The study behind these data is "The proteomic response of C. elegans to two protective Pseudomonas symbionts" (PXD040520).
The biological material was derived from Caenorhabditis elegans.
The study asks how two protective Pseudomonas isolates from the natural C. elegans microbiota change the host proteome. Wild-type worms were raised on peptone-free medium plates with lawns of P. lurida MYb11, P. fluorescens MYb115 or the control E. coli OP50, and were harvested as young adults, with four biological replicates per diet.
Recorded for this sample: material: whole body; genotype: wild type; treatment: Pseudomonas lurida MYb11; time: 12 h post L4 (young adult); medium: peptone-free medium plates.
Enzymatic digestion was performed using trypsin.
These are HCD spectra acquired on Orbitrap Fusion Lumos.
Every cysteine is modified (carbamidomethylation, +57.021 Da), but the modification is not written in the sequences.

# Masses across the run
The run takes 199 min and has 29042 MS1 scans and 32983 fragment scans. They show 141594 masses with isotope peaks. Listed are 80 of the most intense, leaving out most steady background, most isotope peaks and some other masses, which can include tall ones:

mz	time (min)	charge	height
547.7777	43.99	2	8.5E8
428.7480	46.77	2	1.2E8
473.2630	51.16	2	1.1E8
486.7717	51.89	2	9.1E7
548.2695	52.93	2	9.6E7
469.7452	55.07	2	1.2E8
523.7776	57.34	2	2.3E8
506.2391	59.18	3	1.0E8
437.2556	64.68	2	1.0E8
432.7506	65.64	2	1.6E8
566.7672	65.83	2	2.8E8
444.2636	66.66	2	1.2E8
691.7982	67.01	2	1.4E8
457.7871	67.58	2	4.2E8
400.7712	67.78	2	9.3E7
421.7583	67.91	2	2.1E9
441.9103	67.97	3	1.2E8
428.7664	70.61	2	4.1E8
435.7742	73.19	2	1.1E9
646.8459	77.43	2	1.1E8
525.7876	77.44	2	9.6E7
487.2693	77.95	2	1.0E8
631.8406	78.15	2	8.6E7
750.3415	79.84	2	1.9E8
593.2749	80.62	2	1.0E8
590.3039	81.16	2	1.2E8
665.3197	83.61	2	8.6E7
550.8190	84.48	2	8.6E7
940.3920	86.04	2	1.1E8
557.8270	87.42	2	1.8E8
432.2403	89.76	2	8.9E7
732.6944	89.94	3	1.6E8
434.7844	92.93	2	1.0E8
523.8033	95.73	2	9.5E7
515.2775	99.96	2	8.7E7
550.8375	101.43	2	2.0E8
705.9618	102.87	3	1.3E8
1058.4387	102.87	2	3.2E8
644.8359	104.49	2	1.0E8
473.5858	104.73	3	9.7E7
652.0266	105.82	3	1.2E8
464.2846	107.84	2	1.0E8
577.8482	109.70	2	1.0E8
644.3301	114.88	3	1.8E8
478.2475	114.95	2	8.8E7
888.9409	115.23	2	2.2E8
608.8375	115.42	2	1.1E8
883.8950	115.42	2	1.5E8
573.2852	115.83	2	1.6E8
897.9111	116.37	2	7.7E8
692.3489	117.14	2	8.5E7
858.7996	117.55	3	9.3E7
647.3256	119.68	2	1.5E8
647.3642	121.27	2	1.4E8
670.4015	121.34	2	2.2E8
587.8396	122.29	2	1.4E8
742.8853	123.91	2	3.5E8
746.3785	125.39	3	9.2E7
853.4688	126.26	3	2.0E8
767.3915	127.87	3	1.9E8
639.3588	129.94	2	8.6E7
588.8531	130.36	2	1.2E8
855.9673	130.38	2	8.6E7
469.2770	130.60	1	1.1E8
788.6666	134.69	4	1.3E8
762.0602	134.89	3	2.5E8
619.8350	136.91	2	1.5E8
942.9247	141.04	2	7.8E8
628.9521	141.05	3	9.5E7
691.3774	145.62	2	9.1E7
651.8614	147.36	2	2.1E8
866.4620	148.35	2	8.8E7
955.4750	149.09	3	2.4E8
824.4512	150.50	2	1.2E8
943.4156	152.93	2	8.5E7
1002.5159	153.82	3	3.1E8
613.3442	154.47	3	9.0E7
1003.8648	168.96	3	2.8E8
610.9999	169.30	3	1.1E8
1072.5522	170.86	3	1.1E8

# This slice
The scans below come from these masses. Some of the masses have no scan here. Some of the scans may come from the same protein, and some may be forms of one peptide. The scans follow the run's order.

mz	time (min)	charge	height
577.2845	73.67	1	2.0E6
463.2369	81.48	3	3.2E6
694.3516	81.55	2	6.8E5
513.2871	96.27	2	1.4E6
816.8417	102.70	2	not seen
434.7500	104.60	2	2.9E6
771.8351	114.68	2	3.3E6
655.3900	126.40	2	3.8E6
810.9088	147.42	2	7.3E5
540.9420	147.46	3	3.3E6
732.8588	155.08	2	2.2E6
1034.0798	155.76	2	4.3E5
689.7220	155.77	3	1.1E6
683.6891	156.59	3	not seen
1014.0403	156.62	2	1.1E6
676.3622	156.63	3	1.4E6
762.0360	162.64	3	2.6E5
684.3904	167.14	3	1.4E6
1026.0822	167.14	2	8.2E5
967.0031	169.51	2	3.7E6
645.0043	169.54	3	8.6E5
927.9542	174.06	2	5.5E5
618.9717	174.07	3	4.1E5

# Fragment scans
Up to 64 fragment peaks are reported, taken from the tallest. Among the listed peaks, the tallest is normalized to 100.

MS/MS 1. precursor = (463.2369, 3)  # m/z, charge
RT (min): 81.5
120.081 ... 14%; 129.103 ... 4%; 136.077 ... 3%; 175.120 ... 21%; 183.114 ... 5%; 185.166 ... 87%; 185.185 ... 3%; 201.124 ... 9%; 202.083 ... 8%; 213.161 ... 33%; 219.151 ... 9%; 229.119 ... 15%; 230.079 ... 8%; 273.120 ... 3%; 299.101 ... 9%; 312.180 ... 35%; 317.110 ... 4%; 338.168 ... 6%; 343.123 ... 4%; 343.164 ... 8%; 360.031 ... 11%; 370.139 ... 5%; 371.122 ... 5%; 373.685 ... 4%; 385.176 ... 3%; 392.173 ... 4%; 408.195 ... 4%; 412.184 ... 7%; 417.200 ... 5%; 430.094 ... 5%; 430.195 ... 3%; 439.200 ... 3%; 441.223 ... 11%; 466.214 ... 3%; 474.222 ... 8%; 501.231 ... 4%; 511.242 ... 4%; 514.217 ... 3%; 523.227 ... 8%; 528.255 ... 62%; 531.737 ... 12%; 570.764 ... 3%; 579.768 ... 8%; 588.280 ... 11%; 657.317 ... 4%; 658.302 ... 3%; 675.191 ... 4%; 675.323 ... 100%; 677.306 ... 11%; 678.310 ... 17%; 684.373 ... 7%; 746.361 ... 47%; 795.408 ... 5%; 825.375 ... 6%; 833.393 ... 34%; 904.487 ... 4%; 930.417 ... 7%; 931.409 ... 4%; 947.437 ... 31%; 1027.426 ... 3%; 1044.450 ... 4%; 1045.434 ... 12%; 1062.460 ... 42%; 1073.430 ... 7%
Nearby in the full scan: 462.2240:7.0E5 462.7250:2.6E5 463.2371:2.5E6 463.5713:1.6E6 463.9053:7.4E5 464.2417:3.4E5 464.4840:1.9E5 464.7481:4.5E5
Peak labels:
- immonium F, 120.081
- y_1, 175.120
- a_2, 185.166
- internal-LD-CO, 201.124
- internal-NS, 202.083
- b_2, 213.161
- internal-LD, 229.119
- internal-DN, 230.079
- internal-NSA, 273.120
- internal-DNS-H2O, 299.101
- y_2, 312.180
- internal-DNS, 317.110
- y_5 2+, 338.168
- internal-LDN, 343.164
- y_6 2+, 373.685
- y_7-H2O 2+, 408.195
- y_7 2+, 417.200
- internal-LDNS, 430.195
- y_3, 441.223
- y_8 2+, 474.222
- y_9-NH3 2+, 523.227
- y_4, 528.255
- y_9 2+, 531.737
- y_10-NH3 2+, 579.768
- y_10 2+, 588.280
- y_5-H2O, 657.317
- y_5-NH3, 658.302
- y_5, 675.323
- y_6, 746.361
- y_7, 833.393
- y_8-NH3, 930.417
- y_8, 947.437
- y_9-H2O, 1044.450
- y_9-NH3, 1045.434
- y_9, 1062.460
Best candidate: IVLDNSAFSEHR - very strong, 99%

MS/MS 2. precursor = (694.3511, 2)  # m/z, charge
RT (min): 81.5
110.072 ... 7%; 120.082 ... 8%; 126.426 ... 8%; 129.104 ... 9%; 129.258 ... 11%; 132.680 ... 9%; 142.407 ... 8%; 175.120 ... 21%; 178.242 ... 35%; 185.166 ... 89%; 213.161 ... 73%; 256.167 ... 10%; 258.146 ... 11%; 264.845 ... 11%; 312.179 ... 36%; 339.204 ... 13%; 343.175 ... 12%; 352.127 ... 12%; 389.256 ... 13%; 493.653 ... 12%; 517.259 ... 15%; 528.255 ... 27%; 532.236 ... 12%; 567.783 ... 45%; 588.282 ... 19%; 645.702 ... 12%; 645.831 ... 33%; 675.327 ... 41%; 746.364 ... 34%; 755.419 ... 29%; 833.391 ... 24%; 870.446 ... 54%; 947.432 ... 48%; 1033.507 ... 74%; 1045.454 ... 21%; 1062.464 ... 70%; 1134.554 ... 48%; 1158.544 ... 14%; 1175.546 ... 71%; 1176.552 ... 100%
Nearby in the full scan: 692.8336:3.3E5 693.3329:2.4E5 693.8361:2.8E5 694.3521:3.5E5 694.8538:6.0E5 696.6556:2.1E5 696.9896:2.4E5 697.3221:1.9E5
The same neutral mass as scan 1, in a different charge state and at about the same time. Recurring here: scan 1's y_2, y_4, y_5, y_6, y_7, y_8, y_9 and y_10 2+.
Peak labels:
- immonium H, 110.072
- immonium F, 120.082
- y_1, 175.120
- a_2, 185.166
- b_2, 213.161
- y_2, 312.179
- y_4, 528.255
- y_10 2+, 588.282
- y_5, 675.327
- y_6, 746.364
- y_7, 833.391
- y_8, 947.432
- y_9, 1062.464
- y_10, 1175.546
- y_10 13C, 1176.552
Best candidate: IVLDNSAFSEHR - very strong, 99%

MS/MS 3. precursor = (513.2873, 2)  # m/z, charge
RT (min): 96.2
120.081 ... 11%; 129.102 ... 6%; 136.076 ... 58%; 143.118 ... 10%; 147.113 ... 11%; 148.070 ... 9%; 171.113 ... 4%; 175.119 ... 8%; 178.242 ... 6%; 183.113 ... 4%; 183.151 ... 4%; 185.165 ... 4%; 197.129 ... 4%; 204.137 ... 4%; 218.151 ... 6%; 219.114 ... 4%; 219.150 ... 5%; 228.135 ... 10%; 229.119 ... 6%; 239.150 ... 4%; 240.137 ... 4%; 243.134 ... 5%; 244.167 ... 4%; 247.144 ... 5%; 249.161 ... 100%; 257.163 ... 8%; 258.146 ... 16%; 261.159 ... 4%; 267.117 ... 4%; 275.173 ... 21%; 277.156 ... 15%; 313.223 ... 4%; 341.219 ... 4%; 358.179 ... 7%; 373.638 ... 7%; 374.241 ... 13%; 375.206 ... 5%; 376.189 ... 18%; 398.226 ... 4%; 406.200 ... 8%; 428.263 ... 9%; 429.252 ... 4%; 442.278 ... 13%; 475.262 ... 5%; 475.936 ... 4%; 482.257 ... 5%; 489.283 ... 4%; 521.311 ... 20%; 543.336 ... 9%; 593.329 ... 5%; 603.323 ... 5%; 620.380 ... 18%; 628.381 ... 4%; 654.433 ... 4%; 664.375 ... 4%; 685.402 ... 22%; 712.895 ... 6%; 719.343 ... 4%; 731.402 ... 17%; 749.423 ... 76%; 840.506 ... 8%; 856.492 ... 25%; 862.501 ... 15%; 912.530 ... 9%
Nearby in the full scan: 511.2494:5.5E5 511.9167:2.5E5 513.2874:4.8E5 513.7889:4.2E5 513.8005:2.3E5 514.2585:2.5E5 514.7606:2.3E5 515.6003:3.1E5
Peak labels:
- immonium F, 120.081
- y_1-H2O, 129.102
- immonium Y, 136.076
- y_1, 147.113
- internal-VF-CO, 219.150
- internal-VQ, 228.135
- internal-EV, 229.119
- internal-IE, 243.134
- internal-VF, 247.144
- a_2, 249.161
- y_2-H2O, 257.163
- y_2-NH3, 258.146
- y_4 2+, 261.159
- y_2, 275.173
- b_2, 277.156
- internal-EVF-H2O, 358.179
- y_3, 374.241
- internal-FVQ, 375.206
- internal-EVF, 376.189
- b_3, 406.200
- y_4, 521.311
- y_5, 620.380
- y_6, 749.423
- y_7, 862.501
Best candidate: YIEVFVQK - very strong, 99%

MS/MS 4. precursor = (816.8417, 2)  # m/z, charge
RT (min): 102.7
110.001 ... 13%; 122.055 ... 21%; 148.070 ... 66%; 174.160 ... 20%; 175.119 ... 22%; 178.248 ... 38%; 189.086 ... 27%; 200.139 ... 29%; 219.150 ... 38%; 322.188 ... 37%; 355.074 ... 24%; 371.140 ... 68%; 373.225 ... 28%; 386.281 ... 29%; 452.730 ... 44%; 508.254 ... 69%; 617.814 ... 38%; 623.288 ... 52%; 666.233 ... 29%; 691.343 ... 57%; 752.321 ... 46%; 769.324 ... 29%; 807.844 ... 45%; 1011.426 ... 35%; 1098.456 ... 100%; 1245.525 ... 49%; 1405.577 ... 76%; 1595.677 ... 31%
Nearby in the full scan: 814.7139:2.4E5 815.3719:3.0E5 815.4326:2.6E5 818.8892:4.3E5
Peak labels:
- y_1, 175.119
- a_2, 200.139
- y_2, 322.188
- b_3-NH3, 371.140
- y_4, 508.254
- y_5, 623.288
- y_6, 752.321
- precursor-H2O 2+, 807.844
- y_8, 1011.426
- y_9, 1098.456
- y_10, 1245.525
Best candidate: QVCFSCVEN[Deamidated]GEFR - very strong, 99%

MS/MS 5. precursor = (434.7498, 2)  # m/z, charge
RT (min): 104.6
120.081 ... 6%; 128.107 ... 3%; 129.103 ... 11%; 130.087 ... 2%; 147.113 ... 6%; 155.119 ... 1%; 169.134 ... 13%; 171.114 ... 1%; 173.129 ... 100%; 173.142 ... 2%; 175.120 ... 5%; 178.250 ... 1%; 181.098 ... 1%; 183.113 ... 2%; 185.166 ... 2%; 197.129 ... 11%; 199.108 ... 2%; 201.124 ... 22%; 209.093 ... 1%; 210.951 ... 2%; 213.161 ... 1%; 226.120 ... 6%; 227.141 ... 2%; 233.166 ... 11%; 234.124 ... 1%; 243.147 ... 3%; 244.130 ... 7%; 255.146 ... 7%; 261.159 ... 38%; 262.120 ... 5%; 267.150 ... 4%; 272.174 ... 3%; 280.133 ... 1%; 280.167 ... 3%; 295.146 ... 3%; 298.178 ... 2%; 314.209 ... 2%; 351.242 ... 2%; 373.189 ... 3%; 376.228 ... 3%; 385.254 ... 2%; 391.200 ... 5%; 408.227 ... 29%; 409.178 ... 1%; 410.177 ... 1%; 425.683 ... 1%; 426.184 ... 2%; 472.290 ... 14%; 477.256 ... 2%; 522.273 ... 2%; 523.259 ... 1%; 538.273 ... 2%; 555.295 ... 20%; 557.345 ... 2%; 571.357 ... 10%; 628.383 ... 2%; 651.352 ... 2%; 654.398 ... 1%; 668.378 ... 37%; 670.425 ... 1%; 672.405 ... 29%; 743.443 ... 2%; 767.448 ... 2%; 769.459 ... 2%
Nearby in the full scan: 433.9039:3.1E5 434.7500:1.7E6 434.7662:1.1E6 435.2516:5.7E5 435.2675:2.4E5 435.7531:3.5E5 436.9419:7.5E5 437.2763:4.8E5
Peak labels:
- immonium F, 120.081
- y_1-H2O, 129.103
- y_1-NH3, 130.087
- y_1, 147.113
- a_2, 173.129
- b_2-H2O, 183.113
- internal-VL-CO, 185.166
- b_2, 201.124
- internal-VL, 213.161
- internal-FN-CO, 234.124
- y_2-H2O, 243.147
- y_2-NH3, 244.130
- y_2, 261.159
- internal-FN, 262.120
- internal-FF-CO, 267.150
- internal-FF, 295.146
- b_3, 314.209
- y_3-NH3, 391.200
- y_3, 408.227
- internal-LFFN, 522.273
- y_4-NH3, 538.273
- y_4, 555.295
- y_5-NH3, 651.352
- y_5, 668.378
- y_6, 767.448
Best candidate: TVLFFNK - very strong, 99%

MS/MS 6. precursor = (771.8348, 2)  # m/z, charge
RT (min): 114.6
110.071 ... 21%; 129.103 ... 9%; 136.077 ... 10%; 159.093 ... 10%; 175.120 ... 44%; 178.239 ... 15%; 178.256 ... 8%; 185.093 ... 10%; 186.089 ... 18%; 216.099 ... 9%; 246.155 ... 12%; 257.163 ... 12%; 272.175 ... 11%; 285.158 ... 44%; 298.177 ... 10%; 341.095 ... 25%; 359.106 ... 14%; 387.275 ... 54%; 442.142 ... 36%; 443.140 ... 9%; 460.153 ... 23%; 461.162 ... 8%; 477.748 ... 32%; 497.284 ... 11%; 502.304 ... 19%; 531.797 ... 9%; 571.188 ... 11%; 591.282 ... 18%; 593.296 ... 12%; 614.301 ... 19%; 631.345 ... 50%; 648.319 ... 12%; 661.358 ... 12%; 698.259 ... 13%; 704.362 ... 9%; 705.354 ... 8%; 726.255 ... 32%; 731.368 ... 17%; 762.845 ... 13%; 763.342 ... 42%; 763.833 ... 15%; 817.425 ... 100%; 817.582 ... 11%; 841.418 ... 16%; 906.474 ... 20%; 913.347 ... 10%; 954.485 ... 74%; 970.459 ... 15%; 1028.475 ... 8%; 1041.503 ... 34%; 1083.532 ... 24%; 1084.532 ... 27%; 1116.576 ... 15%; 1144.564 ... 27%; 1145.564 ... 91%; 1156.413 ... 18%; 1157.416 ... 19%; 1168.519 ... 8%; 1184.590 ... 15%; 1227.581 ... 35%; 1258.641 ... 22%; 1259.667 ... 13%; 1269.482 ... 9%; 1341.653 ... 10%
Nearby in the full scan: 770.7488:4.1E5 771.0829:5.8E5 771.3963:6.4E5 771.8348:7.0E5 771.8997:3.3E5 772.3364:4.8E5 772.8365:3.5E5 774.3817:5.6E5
Peak labels:
- immonium H, 110.071
- immonium W, 159.093
- y_1, 175.120
- y_2-NH3, 257.163
- b_3-H2O, 341.095
- b_3, 359.106
- y_3, 387.275
- b_4-H2O, 442.142
- b_4, 460.153
- y_7 2+, 477.748
- y_4, 502.304
- b_5-H2O, 571.188
- y_5, 631.345
- y_10 2+, 648.319
- a_6, 698.259
- b_6, 726.255
- precursor-H2O 2+, 762.845
- precursor-NH3 2+, 763.342
- y_6, 817.425
- y_7, 954.485
- y_8, 1083.532
- y_8 13C, 1084.532
- b_9, 1156.413
- b_9 13C, 1157.416
- y_9, 1184.590
- b_10, 1269.482
Best candidate: CSQ[Ammonia-loss]TEHWEDLVR - moderate, 75%

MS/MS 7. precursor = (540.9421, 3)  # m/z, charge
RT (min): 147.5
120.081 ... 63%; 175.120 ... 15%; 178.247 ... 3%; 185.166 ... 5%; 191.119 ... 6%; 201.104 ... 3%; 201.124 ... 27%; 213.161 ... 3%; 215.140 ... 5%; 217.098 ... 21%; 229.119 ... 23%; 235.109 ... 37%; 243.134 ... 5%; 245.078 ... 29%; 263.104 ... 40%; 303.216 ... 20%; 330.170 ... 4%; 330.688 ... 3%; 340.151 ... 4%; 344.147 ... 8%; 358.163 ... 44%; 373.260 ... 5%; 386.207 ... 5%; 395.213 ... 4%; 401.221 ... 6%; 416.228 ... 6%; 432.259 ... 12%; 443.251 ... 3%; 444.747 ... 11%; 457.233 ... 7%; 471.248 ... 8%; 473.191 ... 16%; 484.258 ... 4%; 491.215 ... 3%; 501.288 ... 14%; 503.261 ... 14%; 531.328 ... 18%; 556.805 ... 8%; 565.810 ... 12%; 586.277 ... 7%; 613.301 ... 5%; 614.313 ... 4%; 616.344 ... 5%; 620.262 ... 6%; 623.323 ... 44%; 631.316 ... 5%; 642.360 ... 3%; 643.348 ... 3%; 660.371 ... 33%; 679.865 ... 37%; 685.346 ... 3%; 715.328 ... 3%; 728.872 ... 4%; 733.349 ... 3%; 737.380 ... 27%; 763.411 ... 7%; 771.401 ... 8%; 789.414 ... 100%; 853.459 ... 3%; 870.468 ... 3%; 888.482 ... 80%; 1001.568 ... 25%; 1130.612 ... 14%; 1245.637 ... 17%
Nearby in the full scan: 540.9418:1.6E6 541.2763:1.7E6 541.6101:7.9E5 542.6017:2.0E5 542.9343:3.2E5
Peak labels:
- immonium F, 120.081
- y_1, 175.120
- internal-LV-CO, 185.166
- internal-DI-CO, 201.124
- internal-LV, 213.161
- internal-EL-CO, 215.140
- internal-DI, 229.119
- a_2, 235.109
- internal-EL, 243.134
- internal-DE, 245.078
- b_2, 263.104
- y_2, 303.216
- y_5 2+, 330.688
- internal-IDE-H2O, 340.151
- internal-DID, 344.147
- internal-IDE, 358.163
- y_6-H2O 2+, 386.207
- y_6 2+, 395.213
- y_3, 432.259
- y_7 2+, 444.747
- internal-DELV, 457.233
- internal-IDEL, 471.248
- internal-DIDE, 473.191
- b_4, 491.215
- y_8 2+, 501.288
- y_4, 531.328
- y_9-H2O 2+, 556.805
- y_9 2+, 565.810
- y_10-H2O 2+, 614.313
- b_5, 620.262
- y_10 2+, 623.323
- y_5-H2O, 642.360
- y_5-NH3, 643.348
- y_5, 660.371
- y_11 2+, 679.865
- b_6-H2O, 715.328
- y_12-NH3 2+, 728.872
- b_6, 733.349
- y_12 2+, 737.380
- y_6-H2O, 771.401
- y_6, 789.414
- y_7-H2O, 870.468
- y_7, 888.482
- y_8, 1001.568
- y_9, 1130.612
- y_10, 1245.637
Best candidate: FDIDELVEEVEKR - very strong, 99%

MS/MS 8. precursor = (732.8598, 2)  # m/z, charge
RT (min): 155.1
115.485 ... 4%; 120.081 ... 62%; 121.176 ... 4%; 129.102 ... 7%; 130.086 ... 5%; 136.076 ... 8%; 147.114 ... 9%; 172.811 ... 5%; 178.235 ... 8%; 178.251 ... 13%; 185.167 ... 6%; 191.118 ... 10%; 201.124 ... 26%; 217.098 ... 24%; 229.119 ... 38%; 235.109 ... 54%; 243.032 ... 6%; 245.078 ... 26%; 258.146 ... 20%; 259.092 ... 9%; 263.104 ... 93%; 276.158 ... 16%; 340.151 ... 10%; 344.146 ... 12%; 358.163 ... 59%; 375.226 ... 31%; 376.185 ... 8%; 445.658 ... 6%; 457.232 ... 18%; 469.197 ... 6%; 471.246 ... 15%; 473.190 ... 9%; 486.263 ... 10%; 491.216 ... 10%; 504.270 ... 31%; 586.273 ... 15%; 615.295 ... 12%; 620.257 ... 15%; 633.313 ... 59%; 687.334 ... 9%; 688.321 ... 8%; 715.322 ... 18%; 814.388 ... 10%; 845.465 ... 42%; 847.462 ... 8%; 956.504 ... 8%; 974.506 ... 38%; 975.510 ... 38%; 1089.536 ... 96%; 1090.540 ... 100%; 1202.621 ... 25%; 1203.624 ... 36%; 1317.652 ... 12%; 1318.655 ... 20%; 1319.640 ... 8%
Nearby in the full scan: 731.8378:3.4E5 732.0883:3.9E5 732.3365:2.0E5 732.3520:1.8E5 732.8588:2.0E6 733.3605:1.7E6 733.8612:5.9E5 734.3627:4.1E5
Relative to scan 7, this peptide measures about 156.10 Da lighter. Shared peaks include that scan's b_2, b_4 and b_5. Shifted by that mass: scan 7's y_2 to 147.114 (y_1 here), y_3 to 276.158 (y_2 here), y_4 to 375.226 (y_3 here), y_5 to 504.270 (y_4 here), y_6 to 633.313 (y_5 here).
Peak labels:
- immonium F, 120.081
- y_1-H2O, 129.102
- y_1-NH3, 130.086
- y_1, 147.114
- internal-DI-CO, 201.124
- internal-DI, 229.119
- a_2, 235.109
- internal-DE, 245.078
- y_2-H2O, 258.146
- internal-EE, 259.092
- b_2, 263.104
- y_2, 276.158
- internal-IDE-H2O, 340.151
- internal-DID, 344.146
- internal-IDE, 358.163
- y_3, 375.226
- b_3, 376.185
- internal-DELV, 457.232
- internal-IDEL, 471.246
- internal-DIDE, 473.190
- y_4-H2O, 486.263
- b_4, 491.216
- y_4, 504.270
- y_5-H2O, 615.295
- b_5, 620.257
- y_5, 633.313
- y_7, 845.465
- y_8-H2O, 956.504
- y_8, 974.506
- y_8 13C, 975.510
- y_9, 1089.536
- y_9 13C, 1090.540
- y_10, 1202.621
- y_10 13C, 1203.624
- y_11, 1317.652
- y_11 13C, 1318.655
Best candidate: FDIDELVEEVEK - very strong, 99%

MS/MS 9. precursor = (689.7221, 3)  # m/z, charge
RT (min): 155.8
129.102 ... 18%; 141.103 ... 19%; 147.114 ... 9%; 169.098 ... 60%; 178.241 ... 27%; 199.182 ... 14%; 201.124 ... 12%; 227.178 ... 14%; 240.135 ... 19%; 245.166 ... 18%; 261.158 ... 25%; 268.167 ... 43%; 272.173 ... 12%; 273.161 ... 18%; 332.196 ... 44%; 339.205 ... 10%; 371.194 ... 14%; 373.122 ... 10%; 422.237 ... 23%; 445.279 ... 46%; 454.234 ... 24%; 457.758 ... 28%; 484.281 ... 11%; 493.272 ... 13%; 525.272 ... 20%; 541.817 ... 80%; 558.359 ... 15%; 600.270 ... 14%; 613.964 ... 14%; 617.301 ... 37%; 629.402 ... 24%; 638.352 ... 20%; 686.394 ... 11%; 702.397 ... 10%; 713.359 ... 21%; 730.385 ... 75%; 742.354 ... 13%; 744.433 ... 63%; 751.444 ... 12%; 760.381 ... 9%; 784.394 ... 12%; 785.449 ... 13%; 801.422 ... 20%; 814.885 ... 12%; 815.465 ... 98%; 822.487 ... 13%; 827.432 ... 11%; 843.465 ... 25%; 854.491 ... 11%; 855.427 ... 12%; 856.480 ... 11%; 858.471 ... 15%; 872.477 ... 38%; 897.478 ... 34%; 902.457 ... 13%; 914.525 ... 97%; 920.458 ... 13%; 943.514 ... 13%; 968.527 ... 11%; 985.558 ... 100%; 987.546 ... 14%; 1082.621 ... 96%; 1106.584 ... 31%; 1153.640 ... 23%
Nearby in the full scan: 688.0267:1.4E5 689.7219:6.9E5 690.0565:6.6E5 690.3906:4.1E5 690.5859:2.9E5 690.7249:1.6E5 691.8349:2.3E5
Peak labels:
- y_1-H2O, 129.102
- internal-AP-CO, 141.103
- y_1, 147.114
- internal-AP, 169.098
- a_2, 199.182
- b_2, 227.178
- internal-AAP, 240.135
- y_2, 261.158
- internal-PAV, 268.167
- y_3, 332.196
- internal-APAV, 339.205
- internal-ADAI, 371.194
- y_4, 445.279
- internal-PAVAD, 454.234
- y_10-H2O 2+, 484.281
- internal-PAVADA, 525.272
- y_11 2+, 541.817
- y_5, 558.359
- b_5-NH3, 600.270
- b_5, 617.301
- y_6, 629.402
- b_6-NH3, 713.359
- b_6, 730.385
- y_7, 744.433
- y_8, 815.465
- b_7, 843.465
- y_17 2+, 856.480
- b_8-NH3, 897.478
- y_9, 914.525
- b_9-NH3, 968.527
- b_9, 985.558
- y_11, 1082.621
- b_11, 1153.640
Best candidate: LLEM[Oxidation]NLLAAPAVADAILANK - very strong, 99%

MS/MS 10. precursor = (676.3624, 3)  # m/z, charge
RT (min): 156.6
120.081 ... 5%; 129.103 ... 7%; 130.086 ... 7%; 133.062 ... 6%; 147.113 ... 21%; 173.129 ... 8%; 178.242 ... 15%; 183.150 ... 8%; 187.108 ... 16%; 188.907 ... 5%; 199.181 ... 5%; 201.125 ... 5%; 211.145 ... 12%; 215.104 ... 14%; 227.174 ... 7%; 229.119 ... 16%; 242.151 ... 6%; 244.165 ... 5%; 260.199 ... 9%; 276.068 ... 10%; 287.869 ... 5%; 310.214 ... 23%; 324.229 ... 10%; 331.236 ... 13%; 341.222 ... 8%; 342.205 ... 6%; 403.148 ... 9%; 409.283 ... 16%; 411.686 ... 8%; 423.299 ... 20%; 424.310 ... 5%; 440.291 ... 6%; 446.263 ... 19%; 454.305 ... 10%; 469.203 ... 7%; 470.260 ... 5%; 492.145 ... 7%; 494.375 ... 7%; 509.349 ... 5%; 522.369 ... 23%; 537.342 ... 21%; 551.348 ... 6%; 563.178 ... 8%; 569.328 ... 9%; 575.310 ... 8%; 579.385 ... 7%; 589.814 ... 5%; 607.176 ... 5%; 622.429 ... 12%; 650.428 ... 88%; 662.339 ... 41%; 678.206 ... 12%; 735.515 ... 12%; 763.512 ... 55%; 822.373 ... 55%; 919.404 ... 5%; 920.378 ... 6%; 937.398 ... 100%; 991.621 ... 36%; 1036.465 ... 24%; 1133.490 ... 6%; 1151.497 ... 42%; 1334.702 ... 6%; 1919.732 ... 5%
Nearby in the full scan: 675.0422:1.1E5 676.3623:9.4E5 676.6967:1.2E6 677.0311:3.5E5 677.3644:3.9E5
Peak labels:
- y_1-H2O, 129.103
- y_1-NH3, 130.086
- y_1, 147.113
- a_2, 183.150
- internal-DV-CO, 187.108
- internal-LL-CO, 199.181
- internal-LD-CO, 201.125
- b_2, 211.145
- internal-DV, 215.104
- internal-LL, 227.174
- internal-LD, 229.119
- internal-GAL, 242.151
- y_2, 260.199
- internal-DC, 276.068
- internal-PIV, 310.214
- b_3, 324.229
- y_3, 331.236
- internal-VGAL, 341.222
- internal-LLD, 342.205
- internal-SEDA, 403.148
- internal-PIVV, 409.283
- y_7 2+, 411.686
- b_4, 423.299
- y_4, 446.263
- y_8 2+, 469.203
- internal-DCSE, 492.145
- a_5, 494.375
- b_5, 522.369
- internal-PIVVGA, 537.342
- y_5, 575.310
- b_6, 579.385
- a_7, 622.429
- b_7, 650.428
- y_6, 662.339
- a_8, 735.515
- b_8, 763.512
- y_7, 822.373
- y_8-NH3, 920.378
- y_8, 937.398
- b_10, 991.621
- y_9, 1036.465
- y_10-H2O, 1133.490
- y_10, 1151.497
Best candidate: LPIVVGALLDVDCSEDAIK - very strong, 99%

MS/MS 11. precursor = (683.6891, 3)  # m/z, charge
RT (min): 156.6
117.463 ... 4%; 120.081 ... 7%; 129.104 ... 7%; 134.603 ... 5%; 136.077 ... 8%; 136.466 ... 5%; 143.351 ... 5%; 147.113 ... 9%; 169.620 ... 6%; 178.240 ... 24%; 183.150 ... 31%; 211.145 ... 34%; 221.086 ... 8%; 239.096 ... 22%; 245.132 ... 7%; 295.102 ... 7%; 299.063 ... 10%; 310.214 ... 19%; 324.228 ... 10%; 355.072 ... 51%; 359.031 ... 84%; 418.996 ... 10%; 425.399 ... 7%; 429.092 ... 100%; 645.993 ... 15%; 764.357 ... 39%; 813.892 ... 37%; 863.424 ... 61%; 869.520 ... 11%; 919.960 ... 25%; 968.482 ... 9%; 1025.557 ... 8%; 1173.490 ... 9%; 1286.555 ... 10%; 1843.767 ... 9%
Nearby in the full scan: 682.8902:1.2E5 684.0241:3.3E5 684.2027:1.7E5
Peak labels:
- y_1-H2O, 129.104
- y_1, 147.113
- a_2, 183.150
- b_2, 211.145
- internal-PIV, 310.214
- b_3, 324.228
- y_18 3+, 645.993
- y_14 2+, 764.357
- y_15 2+, 813.892
- y_16 2+, 863.424
- y_17 2+, 919.960
- y_18 2+, 968.482
- y_10, 1173.490
- y_11, 1286.555
Best candidate: LPIVVGALLDVDCSEDAIK with a sodium ion in place of a proton (+21.982 Da) (unlocalised) - weak, 40%

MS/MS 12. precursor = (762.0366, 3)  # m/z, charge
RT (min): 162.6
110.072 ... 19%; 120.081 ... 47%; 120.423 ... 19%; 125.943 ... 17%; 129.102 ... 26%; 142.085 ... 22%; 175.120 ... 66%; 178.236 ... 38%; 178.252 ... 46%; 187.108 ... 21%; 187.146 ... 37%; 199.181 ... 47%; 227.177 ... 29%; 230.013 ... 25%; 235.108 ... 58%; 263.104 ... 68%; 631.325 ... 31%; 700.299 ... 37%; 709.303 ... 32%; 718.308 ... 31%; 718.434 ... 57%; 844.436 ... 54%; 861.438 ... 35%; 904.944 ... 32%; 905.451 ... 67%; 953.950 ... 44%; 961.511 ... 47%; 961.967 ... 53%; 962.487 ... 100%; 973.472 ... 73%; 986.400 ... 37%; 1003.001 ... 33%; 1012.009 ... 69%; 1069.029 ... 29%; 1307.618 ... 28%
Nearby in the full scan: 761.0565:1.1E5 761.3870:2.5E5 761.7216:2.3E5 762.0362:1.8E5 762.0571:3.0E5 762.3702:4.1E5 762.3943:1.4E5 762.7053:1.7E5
Peak labels: nothing assigned
Best candidate: unidentified

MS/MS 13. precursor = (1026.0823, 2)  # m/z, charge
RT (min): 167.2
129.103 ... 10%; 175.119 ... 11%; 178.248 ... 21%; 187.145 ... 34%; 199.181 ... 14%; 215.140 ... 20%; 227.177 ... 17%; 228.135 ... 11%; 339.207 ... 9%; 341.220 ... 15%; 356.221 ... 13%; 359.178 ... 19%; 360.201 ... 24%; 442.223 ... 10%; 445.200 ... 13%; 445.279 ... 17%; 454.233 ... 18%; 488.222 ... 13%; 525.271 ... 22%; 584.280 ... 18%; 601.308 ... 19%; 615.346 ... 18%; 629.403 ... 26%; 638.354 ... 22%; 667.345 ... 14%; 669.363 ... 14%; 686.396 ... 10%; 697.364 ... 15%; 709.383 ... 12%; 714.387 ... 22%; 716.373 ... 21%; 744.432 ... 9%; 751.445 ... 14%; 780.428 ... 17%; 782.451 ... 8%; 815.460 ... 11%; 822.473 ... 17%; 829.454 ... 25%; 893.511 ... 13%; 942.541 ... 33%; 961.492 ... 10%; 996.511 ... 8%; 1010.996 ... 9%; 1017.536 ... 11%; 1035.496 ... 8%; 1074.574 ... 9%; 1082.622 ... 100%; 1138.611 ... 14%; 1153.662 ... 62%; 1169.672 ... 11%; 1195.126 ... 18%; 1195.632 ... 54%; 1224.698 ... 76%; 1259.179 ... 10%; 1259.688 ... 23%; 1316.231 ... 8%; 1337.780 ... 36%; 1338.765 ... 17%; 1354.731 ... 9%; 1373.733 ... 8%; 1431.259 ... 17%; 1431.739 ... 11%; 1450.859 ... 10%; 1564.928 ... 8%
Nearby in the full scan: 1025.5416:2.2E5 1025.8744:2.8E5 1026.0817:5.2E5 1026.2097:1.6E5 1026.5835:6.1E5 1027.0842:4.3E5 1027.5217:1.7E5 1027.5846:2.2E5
Relative to scan 9, the neutral mass is about 15.99 Da lighter. Shared peaks include that scan's b_2, y_4, y_6, y_7, y_8 and y_11. Shifted by that mass: scan 9's b_5 to 601.308, b_6 to 714.387.
Peak labels:
- y_1-H2O, 129.103
- a_2, 199.181
- b_2, 227.177
- internal-APAV, 339.207
- internal-NLL, 341.220
- b_3, 356.221
- internal-MNL, 359.178
- y_4, 445.279
- internal-PAVAD, 454.233
- internal-LEMN, 488.222
- internal-PAVADA, 525.271
- b_5-NH3, 584.280
- b_5, 601.308
- y_6, 629.403
- a_6, 686.396
- b_6-NH3, 697.364
- b_6, 714.387
- y_7, 744.432
- y_8, 815.460
- y_11, 1082.622
- y_12, 1153.662
- y_13, 1224.698
- y_14, 1337.780
- y_15, 1450.859
- y_16, 1564.928
Best candidate: LLEMNLLAAPAVADAILANK - very strong, 99%

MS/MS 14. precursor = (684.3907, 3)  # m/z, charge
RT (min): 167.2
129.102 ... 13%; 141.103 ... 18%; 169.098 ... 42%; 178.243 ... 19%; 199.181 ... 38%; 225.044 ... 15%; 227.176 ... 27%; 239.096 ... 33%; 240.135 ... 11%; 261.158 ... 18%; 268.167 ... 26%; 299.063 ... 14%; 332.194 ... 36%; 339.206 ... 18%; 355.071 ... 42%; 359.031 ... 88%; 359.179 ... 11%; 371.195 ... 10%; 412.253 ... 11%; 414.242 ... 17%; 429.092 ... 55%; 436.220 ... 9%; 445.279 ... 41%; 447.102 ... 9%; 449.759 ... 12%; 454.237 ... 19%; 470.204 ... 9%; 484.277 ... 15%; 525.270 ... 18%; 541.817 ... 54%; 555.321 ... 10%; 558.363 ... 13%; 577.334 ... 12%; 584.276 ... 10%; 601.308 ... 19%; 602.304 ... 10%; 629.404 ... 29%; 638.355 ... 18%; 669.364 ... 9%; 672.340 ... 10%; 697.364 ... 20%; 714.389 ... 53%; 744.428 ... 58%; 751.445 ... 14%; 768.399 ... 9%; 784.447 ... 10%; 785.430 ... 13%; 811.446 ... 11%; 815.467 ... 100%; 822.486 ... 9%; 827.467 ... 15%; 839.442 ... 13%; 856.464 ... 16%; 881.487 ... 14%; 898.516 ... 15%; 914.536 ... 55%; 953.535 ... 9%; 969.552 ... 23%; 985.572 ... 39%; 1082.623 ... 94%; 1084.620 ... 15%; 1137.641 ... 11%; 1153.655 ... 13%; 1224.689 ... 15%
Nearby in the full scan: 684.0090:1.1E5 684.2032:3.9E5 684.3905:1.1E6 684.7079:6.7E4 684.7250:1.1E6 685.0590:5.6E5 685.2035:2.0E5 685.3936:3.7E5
The same neutral mass as scan 13, in a different charge state and at about the same time. Recurring here: scan 13's b_6, y_4, y_6, y_7, y_8, y_11, y_12 and y_13.
Peak labels:
- y_1-H2O, 129.102
- internal-AP-CO, 141.103
- internal-AP, 169.098
- a_2, 199.181
- b_2, 227.176
- internal-AAP, 240.135
- y_2, 261.158
- internal-PAV, 268.167
- y_3, 332.194
- internal-APAV, 339.206
- internal-MNL, 359.179
- internal-ADAI, 371.195
- y_4, 445.279
- internal-PAVADA, 525.270
- y_11 2+, 541.817
- y_5, 558.363
- y_12 2+, 577.334
- b_5-NH3, 584.276
- b_5, 601.308
- y_6, 629.404
- b_6-NH3, 697.364
- b_6, 714.389
- y_7, 744.428
- y_8, 815.467
- b_7, 827.467
- b_8-NH3, 881.487
- b_8, 898.516
- y_9, 914.536
- b_9, 969.552
- y_10, 985.572
- y_11, 1082.623
- b_11, 1137.641
- y_12, 1153.655
- y_13, 1224.689
Best candidate: LLEMNLLAAPAVADAILANK - very strong, 99%

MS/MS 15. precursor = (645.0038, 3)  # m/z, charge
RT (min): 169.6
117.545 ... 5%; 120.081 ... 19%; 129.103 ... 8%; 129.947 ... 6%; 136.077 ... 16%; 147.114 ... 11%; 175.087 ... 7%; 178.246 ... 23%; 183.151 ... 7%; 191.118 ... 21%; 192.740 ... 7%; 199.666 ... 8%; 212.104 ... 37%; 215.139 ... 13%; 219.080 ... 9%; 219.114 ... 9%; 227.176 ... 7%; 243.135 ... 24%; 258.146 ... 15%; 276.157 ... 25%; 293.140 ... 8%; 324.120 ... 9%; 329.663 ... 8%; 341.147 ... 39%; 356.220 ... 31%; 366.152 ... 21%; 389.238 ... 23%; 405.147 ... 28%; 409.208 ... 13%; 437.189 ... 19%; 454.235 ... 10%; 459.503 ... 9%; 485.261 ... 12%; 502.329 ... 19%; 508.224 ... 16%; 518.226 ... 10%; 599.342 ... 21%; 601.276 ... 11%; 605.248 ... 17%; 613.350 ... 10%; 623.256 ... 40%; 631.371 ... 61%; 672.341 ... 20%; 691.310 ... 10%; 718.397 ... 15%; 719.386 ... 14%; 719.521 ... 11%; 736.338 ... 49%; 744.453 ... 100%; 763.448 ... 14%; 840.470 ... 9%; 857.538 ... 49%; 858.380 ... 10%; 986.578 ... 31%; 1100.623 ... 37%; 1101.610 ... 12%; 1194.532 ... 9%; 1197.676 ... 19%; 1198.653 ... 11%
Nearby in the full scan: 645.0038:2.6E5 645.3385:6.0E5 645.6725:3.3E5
Peak labels:
- immonium F, 120.081
- y_1-H2O, 129.103
- y_1, 147.114
- a_2, 191.118
- internal-PN, 212.104
- internal-EL-CO, 215.139
- internal-M[Oxidation]A, 219.080
- b_2, 219.114
- internal-LI, 227.176
- internal-EL, 243.135
- y_2-H2O, 258.146
- y_2, 276.157
- internal-PNE, 341.147
- internal-ELI, 356.220
- b_3, 366.152
- y_3, 389.238
- internal-M[Oxidation]AAD, 405.147
- b_4, 437.189
- internal-LPNE, 454.235
- internal-ELIE, 485.261
- y_4, 502.329
- b_5, 508.224
- y_10 2+, 599.342
- b_6-H2O, 605.248
- y_5-H2O, 613.350
- b_6, 623.256
- y_5, 631.371
- b_7-CH4SO, 672.341
- b_7, 736.338
- y_6, 744.453
- y_7, 857.538
- y_8, 986.578
- y_9, 1100.623
- y_10, 1197.676
Best candidate: AFM[Oxidation]AADLPNELIELLEK - very strong, 99%

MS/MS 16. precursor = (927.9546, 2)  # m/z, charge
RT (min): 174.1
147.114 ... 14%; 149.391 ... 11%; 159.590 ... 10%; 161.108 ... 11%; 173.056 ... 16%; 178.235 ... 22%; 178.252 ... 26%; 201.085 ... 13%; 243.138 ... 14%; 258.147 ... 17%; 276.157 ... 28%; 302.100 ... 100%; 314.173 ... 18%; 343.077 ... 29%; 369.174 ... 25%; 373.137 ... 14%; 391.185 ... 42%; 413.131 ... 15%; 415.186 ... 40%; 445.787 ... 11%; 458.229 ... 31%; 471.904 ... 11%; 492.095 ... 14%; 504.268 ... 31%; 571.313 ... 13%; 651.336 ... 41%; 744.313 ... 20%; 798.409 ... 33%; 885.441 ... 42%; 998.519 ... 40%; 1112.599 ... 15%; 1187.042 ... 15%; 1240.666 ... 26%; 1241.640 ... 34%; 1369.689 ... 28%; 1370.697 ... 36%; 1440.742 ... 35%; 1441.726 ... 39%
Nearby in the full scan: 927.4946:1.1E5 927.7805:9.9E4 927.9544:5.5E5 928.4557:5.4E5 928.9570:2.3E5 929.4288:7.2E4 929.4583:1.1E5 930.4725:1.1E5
Peak labels:
- y_1, 147.114
- b_2, 173.056
- y_2-H2O, 258.147
- y_2, 276.157
- b_3, 302.100
- internal-ELA, 314.173
- y_3, 391.185
- b_4, 415.186
- y_4, 504.268
- y_5, 651.336
- b_7, 744.313
- y_6, 798.409
- y_7, 885.441
- y_8, 998.519
- y_10, 1240.666
- y_11, 1369.689
- y_11 13C, 1370.697
- y_12, 1440.742
Best candidate: N[Deamidated]GELAEELLSFFLDEK - very strong, 98%

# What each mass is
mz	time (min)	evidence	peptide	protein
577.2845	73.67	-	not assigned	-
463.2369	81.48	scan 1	IVLDNSAFSEHR	chc-1
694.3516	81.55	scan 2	IVLDNSAFSEHR	chc-1
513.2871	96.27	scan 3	YIEVFVQK	chc-1
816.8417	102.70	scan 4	QVCFSCVEN[Deamidated]GEFR	chc-1
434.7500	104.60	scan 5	TVLFFNK	chc-1
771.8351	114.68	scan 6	CSQ[Ammonia-loss]TEHWEDLVR (uncertain)	chc-1, if the peptide is right
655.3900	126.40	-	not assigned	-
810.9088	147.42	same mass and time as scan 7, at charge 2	FDIDELVEEVEKR	chc-1
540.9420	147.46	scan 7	FDIDELVEEVEKR	chc-1
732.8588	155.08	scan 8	FDIDELVEEVEK	chc-1
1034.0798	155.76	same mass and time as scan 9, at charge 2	LLEM[Oxidation]NLLAAPAVADAILANK	chc-1
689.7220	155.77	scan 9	LLEM[Oxidation]NLLAAPAVADAILANK	chc-1
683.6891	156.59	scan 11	LPIVVGALLDVDCSEDAIK and a sodium ion in place of a proton (+21.982 Da), position not fixed by the fragments (only a guess)	chc-1, if the peptide is right
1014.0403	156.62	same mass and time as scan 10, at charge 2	LPIVVGALLDVDCSEDAIK	chc-1
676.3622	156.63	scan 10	LPIVVGALLDVDCSEDAIK	chc-1
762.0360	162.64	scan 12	not assigned	-
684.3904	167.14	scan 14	LLEMNLLAAPAVADAILANK	chc-1
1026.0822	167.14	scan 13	LLEMNLLAAPAVADAILANK	chc-1
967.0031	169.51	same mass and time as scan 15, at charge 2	AFM[Oxidation]AADLPNELIELLEK	chc-1
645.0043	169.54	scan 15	AFM[Oxidation]AADLPNELIELLEK	chc-1
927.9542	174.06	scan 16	N[Deamidated]GELAEELLSFFLDEK	chc-1
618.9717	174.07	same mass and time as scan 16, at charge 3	N[Deamidated]GELAEELLSFFLDEK	chc-1

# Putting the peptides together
- Scans 1, 2, 3, 4, 5, 7, 8, 9, 10, 13, 14, 15 and 16: 10 peptides of Probable clathrin heavy chain 1 (chc-1, P34574). These scans cover residues 586-605, 801-808, 814-832, 842-854, 996-1024, 1257-1269, 1437-1443 and 1548-1563 of its 1681 residues. Scans 6 and 11 may belong here too.